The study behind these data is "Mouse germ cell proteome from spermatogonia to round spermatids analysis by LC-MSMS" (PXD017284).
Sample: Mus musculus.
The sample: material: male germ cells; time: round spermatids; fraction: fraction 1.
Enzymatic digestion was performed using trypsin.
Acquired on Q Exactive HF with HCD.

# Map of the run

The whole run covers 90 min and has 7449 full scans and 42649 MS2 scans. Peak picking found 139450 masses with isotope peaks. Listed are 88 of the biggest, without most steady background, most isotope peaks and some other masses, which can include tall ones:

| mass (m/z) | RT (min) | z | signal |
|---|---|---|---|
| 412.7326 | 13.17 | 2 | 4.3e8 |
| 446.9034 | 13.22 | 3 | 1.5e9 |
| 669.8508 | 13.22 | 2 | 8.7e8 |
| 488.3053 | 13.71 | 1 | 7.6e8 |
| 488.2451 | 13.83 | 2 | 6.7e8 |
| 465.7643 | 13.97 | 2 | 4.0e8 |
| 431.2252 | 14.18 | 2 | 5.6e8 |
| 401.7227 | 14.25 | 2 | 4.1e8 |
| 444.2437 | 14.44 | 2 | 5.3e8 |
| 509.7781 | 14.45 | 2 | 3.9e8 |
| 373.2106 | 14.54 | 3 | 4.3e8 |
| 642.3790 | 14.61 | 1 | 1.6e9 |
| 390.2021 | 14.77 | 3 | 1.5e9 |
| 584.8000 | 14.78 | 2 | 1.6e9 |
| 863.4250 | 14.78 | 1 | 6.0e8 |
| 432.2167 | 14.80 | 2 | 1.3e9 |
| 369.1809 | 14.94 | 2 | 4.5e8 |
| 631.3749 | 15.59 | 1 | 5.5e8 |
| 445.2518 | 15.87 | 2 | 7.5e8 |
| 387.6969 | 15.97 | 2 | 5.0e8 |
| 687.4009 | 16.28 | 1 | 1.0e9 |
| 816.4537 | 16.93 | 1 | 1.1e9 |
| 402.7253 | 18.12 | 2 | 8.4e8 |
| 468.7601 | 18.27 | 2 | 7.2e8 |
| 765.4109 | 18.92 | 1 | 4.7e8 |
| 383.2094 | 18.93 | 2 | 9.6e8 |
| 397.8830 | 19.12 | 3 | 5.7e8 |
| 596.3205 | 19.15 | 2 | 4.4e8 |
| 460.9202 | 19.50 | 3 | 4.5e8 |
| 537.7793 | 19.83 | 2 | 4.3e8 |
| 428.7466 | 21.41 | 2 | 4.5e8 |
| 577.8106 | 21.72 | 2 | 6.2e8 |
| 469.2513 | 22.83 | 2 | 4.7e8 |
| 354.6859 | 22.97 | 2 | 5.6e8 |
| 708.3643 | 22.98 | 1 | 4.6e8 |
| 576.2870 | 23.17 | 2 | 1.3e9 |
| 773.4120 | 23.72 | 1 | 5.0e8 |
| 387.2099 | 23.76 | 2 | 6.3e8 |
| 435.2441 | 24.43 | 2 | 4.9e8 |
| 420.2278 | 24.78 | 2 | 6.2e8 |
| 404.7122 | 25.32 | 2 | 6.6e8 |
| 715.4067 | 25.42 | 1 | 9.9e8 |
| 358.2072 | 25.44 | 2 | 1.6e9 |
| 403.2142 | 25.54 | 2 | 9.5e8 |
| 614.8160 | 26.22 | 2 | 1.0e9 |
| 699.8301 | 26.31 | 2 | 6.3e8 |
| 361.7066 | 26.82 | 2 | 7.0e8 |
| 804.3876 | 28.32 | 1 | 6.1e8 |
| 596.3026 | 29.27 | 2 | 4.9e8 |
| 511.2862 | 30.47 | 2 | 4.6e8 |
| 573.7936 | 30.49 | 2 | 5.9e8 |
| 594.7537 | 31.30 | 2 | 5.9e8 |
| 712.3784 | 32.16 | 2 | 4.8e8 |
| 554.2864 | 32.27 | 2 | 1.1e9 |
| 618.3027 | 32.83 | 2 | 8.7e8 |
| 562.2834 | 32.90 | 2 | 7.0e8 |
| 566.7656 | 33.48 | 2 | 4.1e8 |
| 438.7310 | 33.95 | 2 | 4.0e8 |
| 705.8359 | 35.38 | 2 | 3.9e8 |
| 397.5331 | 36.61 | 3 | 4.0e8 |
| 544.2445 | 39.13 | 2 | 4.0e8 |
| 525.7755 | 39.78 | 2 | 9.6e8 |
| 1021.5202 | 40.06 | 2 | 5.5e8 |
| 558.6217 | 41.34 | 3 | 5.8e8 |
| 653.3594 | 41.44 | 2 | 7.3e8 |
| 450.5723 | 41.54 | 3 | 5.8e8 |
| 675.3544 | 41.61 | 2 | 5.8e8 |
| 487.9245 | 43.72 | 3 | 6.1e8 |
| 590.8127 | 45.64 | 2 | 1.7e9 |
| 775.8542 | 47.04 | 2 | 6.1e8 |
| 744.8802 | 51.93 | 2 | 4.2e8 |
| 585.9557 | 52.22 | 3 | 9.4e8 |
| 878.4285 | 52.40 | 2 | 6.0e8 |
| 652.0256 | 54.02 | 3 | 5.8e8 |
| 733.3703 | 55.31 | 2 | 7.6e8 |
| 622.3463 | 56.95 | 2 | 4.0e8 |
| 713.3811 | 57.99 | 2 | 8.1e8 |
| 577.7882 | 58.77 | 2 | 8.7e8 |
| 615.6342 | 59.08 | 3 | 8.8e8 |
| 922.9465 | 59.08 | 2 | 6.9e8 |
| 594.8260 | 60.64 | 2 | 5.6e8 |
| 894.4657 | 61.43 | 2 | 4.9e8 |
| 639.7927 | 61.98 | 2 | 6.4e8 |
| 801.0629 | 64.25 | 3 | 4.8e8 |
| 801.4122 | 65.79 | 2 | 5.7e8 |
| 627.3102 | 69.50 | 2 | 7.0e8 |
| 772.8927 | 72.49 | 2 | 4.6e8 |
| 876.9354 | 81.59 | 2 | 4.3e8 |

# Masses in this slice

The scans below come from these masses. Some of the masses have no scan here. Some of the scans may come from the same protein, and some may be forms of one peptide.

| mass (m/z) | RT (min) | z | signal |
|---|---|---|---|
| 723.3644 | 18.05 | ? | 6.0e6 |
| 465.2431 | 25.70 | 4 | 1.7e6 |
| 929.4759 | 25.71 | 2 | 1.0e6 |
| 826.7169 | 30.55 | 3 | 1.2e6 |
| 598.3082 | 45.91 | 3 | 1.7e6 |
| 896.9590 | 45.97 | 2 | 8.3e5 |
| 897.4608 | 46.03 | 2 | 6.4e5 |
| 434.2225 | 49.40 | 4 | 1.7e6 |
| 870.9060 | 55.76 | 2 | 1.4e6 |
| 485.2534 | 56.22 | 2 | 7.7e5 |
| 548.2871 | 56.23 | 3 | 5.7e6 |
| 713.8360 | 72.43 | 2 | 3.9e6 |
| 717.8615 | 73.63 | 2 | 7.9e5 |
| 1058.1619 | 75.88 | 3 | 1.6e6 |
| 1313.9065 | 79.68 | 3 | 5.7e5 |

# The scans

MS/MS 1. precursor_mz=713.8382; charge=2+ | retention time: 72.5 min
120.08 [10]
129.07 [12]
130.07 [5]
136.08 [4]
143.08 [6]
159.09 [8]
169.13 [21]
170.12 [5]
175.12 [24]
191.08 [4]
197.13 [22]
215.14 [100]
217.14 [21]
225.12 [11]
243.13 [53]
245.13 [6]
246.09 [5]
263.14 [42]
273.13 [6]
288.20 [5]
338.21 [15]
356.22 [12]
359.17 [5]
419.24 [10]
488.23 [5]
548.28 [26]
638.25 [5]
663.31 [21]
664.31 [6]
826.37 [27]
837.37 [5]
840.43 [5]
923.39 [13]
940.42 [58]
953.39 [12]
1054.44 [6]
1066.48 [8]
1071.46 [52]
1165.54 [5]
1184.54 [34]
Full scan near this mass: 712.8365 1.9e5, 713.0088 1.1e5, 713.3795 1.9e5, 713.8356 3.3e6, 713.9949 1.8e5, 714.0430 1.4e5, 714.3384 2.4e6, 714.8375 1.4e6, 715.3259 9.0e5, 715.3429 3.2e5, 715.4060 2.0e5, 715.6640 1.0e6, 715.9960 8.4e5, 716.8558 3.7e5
Ranked matches:
1) EILMNYDEMLR - 99%
Protein: POTE ankyrin domain family member 1 (Potefam1, A0A8V5KX55)
Fragment matches:
136.08	imm Y
175.12	y(1)
215.14	a(2)
217.14	internal-LM-28
225.12	b(2)-18
243.13	b(2)
245.13	internal-LM
246.09	internal-MN
288.20	y(2)
338.21	b(3)-18
356.22	b(3)
359.17	internal-LMN
419.24	y(3)
548.28	y(4)
663.31	y(5)
826.37	y(6)
923.39	y(7)-17
940.42	y(7)
1054.44	y(8)-17
1071.46	y(8)
1184.54	y(9)

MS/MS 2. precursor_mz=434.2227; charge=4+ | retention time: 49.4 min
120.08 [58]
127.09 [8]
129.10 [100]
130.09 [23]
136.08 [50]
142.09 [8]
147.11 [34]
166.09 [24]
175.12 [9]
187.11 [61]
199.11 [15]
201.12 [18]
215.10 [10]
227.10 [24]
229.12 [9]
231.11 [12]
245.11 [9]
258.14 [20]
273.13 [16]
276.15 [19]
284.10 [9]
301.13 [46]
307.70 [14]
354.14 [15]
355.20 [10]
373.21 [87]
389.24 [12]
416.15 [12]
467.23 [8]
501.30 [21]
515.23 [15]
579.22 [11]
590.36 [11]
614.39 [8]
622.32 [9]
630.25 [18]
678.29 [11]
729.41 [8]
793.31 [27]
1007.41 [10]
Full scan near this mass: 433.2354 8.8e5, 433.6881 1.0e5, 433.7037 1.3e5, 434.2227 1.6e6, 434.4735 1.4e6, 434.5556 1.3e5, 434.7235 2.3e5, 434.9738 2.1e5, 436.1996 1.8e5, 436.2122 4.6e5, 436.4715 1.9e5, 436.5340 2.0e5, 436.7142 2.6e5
Ranked matches:
1) IDVYHYDVDIKPEK - 99%
Protein: Protein argonaute-4 (Ago4, Q8CJF8)
Fragment matches:
129.10	y(1)-18
130.09	y(1)-17
136.08	imm Y
147.11	y(1)
187.11	y(3)^2+
199.11	internal-PE-28
201.12	a(2)
215.10	internal-DV
227.10	internal-PE
229.12	b(2)
258.14	y(2)-18
273.13	internal-YH-28
276.15	y(2)
301.13	internal-YH
307.70	y(5)^2+
355.20	y(3)-18
373.21	y(3)
416.15	internal-HYD
501.30	y(4)
515.23	internal-DVYH
579.22	internal-YHYD
614.39	y(5)
622.32	y(10)^2+
729.41	y(6)

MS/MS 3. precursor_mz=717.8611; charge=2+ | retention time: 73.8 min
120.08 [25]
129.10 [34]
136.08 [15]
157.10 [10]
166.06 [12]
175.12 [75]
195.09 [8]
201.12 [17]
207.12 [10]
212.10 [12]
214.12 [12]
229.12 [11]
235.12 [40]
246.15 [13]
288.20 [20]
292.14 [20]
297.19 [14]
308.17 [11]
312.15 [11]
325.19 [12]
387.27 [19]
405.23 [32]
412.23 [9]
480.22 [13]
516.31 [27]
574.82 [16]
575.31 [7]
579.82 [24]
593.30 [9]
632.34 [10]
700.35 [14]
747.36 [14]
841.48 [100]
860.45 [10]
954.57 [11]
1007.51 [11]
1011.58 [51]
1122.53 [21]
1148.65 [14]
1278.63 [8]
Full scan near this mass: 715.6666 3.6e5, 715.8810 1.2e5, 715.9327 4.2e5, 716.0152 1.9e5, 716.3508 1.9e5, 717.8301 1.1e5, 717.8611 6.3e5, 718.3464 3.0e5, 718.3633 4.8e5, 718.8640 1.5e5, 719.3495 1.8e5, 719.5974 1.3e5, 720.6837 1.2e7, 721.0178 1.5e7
Ranked matches:
1) GVGVDFIDQELSR - 99%
Protein: 26S proteasome non-ATPase regulatory subunit 6 (Psmd6, Q99JI4)
Fragment matches:
120.08	imm F
129.10	a(2)
157.10	b(2)
175.12	y(1)
214.12	b(3)
632.34	y(5)
747.36	y(6)
860.45	y(7)
1007.51	y(8)
1122.53	y(9)
1278.63	y(11)

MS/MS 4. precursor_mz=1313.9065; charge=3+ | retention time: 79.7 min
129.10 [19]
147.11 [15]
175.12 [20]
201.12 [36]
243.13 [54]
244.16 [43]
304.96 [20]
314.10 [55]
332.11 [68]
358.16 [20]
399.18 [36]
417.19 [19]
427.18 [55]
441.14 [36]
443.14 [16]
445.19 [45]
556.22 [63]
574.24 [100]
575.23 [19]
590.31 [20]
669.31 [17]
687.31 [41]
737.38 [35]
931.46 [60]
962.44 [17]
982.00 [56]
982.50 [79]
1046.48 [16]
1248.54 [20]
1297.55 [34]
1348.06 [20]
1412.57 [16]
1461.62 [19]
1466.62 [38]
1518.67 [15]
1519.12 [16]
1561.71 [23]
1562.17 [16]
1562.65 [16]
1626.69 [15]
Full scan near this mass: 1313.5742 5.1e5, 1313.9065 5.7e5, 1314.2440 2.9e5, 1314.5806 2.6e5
Ranked matches:
1) ESDLEIESLVETFSYDN(deam)EDKQSMSDDGHFSGTTPK with an M+1 precursor - 75%
2) ESDLEIESLVETFSYDNEDKQ(deam)SMSDDGHFSGTTPK with an M+1 precursor - 15%
Protein: POTE ankyrin domain family member 1 (Potefam1, A0A8V5KX55)
Fragment matches for the first candidate:
129.10	y(1)-18
147.11	y(1)
201.12	internal-SL
243.13	internal-LE
244.16	y(2)
314.10	b(3)-18
332.11	b(3)
358.16	internal-DLE
417.19	a(4)
427.18	b(4)-18
445.19	b(4)
556.22	b(5)-18
574.24	b(5)
590.31	y(6)
669.31	b(6)-18
687.31	b(6)
737.38	y(7)
931.46	y(9)
1046.48	y(10)
1248.54	y(12)
1348.06	y(24)^2+
1412.57	y(25)^2+
1466.62	y(14)
1561.71	b(14)-18
1562.17	y(28)^2+
1626.69	y(29)^2+

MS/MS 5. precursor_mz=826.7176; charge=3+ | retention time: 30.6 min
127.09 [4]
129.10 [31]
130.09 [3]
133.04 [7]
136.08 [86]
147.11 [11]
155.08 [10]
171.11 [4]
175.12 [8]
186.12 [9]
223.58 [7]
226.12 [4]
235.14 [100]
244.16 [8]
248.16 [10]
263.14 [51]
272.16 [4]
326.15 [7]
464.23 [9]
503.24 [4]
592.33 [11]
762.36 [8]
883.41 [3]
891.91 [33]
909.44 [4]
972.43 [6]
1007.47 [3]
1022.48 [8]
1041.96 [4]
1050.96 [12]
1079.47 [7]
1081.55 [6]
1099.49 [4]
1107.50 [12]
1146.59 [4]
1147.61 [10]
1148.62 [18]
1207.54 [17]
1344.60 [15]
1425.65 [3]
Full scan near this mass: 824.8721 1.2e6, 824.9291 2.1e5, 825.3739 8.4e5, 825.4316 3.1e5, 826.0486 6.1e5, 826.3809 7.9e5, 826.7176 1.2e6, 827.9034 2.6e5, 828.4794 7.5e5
Ranked matches:
1) YVLGTC(cam)PNNIHGAGEEGDKSETK with an M+2 precursor - 99%
Protein: POTE ankyrin domain family member 1 (Potefam1, A0A8V5KX55)
Fragment matches:
129.10	y(1)-18
130.09	y(1)-17
133.04	imm C(cam)
136.08	imm Y
147.11	y(1)
171.11	internal-LG
235.14	a(2)
248.16	y(2)
263.14	b(2)
326.15	internal-PNN
464.23	y(4)
592.33	y(5)
891.91	y(17)^2+
1041.96	b(20)-17^2+
1050.96	y(20)^2+
1079.47	y(10)
1107.50	y(21)^2+
1207.54	y(12)
1344.60	y(13)

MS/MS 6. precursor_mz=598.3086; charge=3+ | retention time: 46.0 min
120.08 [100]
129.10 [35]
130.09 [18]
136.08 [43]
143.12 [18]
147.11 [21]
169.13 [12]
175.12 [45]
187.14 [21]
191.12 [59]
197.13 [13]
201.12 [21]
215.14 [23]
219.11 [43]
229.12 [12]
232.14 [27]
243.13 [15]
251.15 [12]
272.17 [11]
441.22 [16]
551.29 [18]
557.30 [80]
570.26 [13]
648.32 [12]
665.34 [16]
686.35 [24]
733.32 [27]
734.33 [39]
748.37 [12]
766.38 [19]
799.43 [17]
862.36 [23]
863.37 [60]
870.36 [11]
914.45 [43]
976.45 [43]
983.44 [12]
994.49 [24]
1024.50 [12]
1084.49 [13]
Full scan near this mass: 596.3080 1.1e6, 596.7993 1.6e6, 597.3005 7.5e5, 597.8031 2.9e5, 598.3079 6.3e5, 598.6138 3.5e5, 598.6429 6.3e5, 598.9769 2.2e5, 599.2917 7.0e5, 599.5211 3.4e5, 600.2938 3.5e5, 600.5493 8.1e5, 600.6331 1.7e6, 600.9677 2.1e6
Ranked matches:
1) IHGSGVNTLDIEPVEGR - 99%
Protein: DNA excision repair protein ERCC-8 (Ercc8, Q8CFD5)
Fragment matches:
175.12	y(1)
232.14	y(2)
251.15	b(2)
551.29	b(6)
557.30	y(5)
665.34	b(7)
686.35	y(6)
748.37	b(8)-18
766.38	b(8)
799.43	y(7)
914.45	y(8)
994.49	b(10)

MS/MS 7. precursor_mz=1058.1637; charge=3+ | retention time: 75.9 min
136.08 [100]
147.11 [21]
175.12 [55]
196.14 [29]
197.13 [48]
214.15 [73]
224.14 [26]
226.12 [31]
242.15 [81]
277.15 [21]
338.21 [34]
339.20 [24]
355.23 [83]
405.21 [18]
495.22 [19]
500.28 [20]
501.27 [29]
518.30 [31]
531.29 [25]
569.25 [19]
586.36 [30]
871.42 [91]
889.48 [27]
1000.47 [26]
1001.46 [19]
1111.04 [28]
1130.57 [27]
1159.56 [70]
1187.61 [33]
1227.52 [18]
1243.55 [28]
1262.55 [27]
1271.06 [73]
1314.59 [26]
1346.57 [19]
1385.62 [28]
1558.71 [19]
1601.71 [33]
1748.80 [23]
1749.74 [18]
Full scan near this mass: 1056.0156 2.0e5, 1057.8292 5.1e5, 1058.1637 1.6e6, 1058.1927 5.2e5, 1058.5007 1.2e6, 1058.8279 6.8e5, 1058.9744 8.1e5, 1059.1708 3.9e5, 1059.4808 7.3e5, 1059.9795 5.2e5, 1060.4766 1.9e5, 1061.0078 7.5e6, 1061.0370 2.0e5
Ranked matches:
1) QLLYLPQIDDSHFSEAANEEPENNLER with an M+1 precursor - 99%
Protein: POTE ankyrin domain family member 1 (Potefam1, A0A8V5KX55)
Fragment matches:
136.08	imm Y
175.12	y(1)
214.15	a(2)
224.14	b(2)-18
226.12	internal-PQ
242.15	b(2)
277.15	internal-LY
338.21	b(3)-17
339.20	internal-LPQ
355.23	b(3)
500.28	b(4)-18
501.27	b(4)-17
518.30	b(4)
531.29	y(4)
569.25	internal-PQIDD
871.42	y(7)
1000.47	y(8)
1243.55	y(10)
1262.55	y(22)-17^2+
1271.06	y(22)^2+
1314.59	y(11)
1385.62	y(12)
1601.71	y(14)

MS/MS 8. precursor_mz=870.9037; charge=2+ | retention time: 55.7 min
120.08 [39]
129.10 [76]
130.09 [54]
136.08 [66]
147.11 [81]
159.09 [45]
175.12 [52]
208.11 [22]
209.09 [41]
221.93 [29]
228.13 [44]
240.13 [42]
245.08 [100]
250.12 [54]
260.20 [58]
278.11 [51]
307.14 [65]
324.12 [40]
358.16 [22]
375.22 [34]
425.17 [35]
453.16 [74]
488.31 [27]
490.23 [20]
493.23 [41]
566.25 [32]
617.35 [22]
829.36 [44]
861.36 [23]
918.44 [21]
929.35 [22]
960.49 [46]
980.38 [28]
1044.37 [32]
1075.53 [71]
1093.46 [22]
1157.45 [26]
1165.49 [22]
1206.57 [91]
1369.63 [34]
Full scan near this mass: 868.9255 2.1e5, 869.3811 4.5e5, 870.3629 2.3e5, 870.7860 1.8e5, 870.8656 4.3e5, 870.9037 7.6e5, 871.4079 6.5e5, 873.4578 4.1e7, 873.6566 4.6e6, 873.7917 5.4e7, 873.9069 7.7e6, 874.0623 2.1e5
Ranked matches:
1) GSINYMDSQQELDIK - 99%
Protein: POTE ankyrin domain family member 1 (Potefam1, A0A8V5KX55)
Fragment matches:
129.10	y(1)-18
130.09	y(1)-17
136.08	imm Y
147.11	y(1)
240.13	b(3)-18
260.20	y(2)
358.16	internal-ELD
375.22	y(3)
488.31	y(4)
617.35	y(5)
960.49	y(8)
1075.53	y(9)
1206.57	y(10)
1369.63	y(11)

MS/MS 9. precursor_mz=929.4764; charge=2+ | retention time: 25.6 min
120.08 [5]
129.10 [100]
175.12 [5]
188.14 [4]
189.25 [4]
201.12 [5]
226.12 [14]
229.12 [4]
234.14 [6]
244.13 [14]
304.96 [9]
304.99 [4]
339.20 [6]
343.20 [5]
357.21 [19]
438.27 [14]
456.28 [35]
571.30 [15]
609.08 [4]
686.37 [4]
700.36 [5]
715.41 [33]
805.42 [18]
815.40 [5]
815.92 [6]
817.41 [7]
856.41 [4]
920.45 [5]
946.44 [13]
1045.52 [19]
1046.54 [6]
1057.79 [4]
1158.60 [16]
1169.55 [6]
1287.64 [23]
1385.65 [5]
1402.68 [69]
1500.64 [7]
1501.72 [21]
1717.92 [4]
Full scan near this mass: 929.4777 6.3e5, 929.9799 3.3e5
Ranked matches:
1) IDKVN(deam)EIVETNRPDSK - 99%
Protein: 26S proteasome non-ATPase regulatory subunit 6 (Psmd6, Q99JI4)
Fragment matches:
129.10	y(1)-18
201.12	a(2)
229.12	b(2)
234.14	y(2)
244.13	internal-DK
339.20	b(3)-18
343.20	internal-DKV
357.21	b(3)
438.27	b(4)-18
456.28	b(4)
571.30	b(5)
700.36	b(6)
817.41	y(7)
856.41	b(15)^2+
920.45	precursor-18^2+
946.44	y(8)
1045.52	y(9)
1158.60	y(10)
1287.64	y(11)
1385.65	y(12)-17
1402.68	y(12)
1501.72	y(13)

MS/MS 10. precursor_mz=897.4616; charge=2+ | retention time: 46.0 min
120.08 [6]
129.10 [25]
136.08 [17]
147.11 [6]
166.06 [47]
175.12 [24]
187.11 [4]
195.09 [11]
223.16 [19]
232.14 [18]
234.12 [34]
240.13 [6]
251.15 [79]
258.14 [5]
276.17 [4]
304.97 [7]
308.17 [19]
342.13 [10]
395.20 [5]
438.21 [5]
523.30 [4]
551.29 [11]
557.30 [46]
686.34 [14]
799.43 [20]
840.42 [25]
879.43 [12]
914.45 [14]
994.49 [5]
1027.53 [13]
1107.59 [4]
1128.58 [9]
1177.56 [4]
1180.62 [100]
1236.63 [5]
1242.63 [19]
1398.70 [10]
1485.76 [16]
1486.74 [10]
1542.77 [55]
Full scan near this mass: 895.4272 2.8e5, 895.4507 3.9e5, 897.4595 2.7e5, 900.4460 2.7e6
Ranked matches:
1) IHGSGVNTLDIEPVEGR with an M+1 precursor - 99%
Protein: DNA excision repair protein ERCC-8 (Ercc8, Q8CFD5)
Fragment matches:
175.12	y(1)
195.09	internal-HG
223.16	a(2)
232.14	y(2)
251.15	b(2)
308.17	b(3)
395.20	b(4)
523.30	a(6)
551.29	b(6)
557.30	y(5)
686.34	y(6)
799.43	y(7)
840.42	y(16)^2+
914.45	y(8)
994.49	b(10)
1027.53	y(9)
1107.59	b(11)
1128.58	y(10)
1236.63	b(12)
1242.63	y(11)
1398.70	y(13)
1485.76	y(14)
1542.77	y(15)

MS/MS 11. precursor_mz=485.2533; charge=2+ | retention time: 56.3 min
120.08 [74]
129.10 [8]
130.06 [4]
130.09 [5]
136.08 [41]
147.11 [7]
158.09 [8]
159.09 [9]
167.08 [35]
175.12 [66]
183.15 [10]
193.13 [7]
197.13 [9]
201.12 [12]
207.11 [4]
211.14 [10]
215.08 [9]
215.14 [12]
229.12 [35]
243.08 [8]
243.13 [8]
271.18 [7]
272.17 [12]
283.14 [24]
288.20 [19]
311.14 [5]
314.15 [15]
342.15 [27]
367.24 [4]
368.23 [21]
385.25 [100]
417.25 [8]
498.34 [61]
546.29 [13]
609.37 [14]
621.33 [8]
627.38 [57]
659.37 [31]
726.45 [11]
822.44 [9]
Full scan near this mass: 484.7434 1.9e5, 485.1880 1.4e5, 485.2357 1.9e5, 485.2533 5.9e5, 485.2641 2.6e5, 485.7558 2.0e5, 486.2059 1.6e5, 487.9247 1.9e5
Ranked matches:
1) FYLEEIR - 99%
Protein: POTE ankyrin domain family member 1 (Potefam1, A0A8V5KX55)
Fragment matches:
120.08	imm F
136.08	imm Y
158.09	y(1)-17
175.12	y(1)
271.18	y(2)-17
283.14	a(2)
288.20	y(2)
311.14	b(2)
417.25	y(3)
546.29	y(4)
659.37	y(5)
822.44	y(6)

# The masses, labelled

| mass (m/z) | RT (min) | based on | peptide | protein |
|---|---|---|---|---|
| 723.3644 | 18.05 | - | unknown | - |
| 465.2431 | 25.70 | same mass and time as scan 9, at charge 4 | IDKVN(deam)EIVETNRPDSK | Psmd6 |
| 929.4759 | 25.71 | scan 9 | IDKVN(deam)EIVETNRPDSK | Psmd6 |
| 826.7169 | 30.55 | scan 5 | YVLGTC(cam)PNNIHGAGEEGDKSETK with an M+2 precursor | Potefam1 |
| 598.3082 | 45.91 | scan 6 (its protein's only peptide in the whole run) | IHGSGVNTLDIEPVEGR | Ercc8 (rests on one peptide) |
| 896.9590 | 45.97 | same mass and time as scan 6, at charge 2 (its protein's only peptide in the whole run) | IHGSGVNTLDIEPVEGR | Ercc8 (rests on one peptide) |
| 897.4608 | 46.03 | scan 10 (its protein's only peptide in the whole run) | IHGSGVNTLDIEPVEGR with an M+1 precursor | Ercc8 (rests on one peptide) |
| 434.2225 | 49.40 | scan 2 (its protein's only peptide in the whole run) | IDVYHYDVDIKPEK | Ago4 (rests on one peptide) |
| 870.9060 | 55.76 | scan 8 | GSINYMDSQQELDIK | Potefam1 |
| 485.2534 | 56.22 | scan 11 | FYLEEIR | Potefam1 |
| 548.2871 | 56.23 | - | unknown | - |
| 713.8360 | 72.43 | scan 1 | EILMNYDEMLR | Potefam1 |
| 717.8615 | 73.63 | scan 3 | GVGVDFIDQELSR | Psmd6 |
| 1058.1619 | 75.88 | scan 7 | QLLYLPQIDDSHFSEAANEEPENNLER with an M+1 precursor | Potefam1 |
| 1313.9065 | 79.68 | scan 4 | ESDLEIESLVETFSYDN(deam)EDKQSMSDDGHFSGTTPK with an M+1 precursor (uncertain) | Potefam1 |

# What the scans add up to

- Scans 1, 4, 5, 7, 8 and 11: 6 peptides of POTE ankyrin domain family member 1 (Potefam1, A0A8V5KX55). These scans cover residues 261-271, 321-343, 382-416, 482-508, 773-787 and 1989-1995 of its 2321 residues.
- Scans 3 and 9: 2 peptides of 26S proteasome non-ATPase regulatory subunit 6 (Psmd6, Q99JI4). These scans cover residues 324-336 and 347-362 of its 389 residues.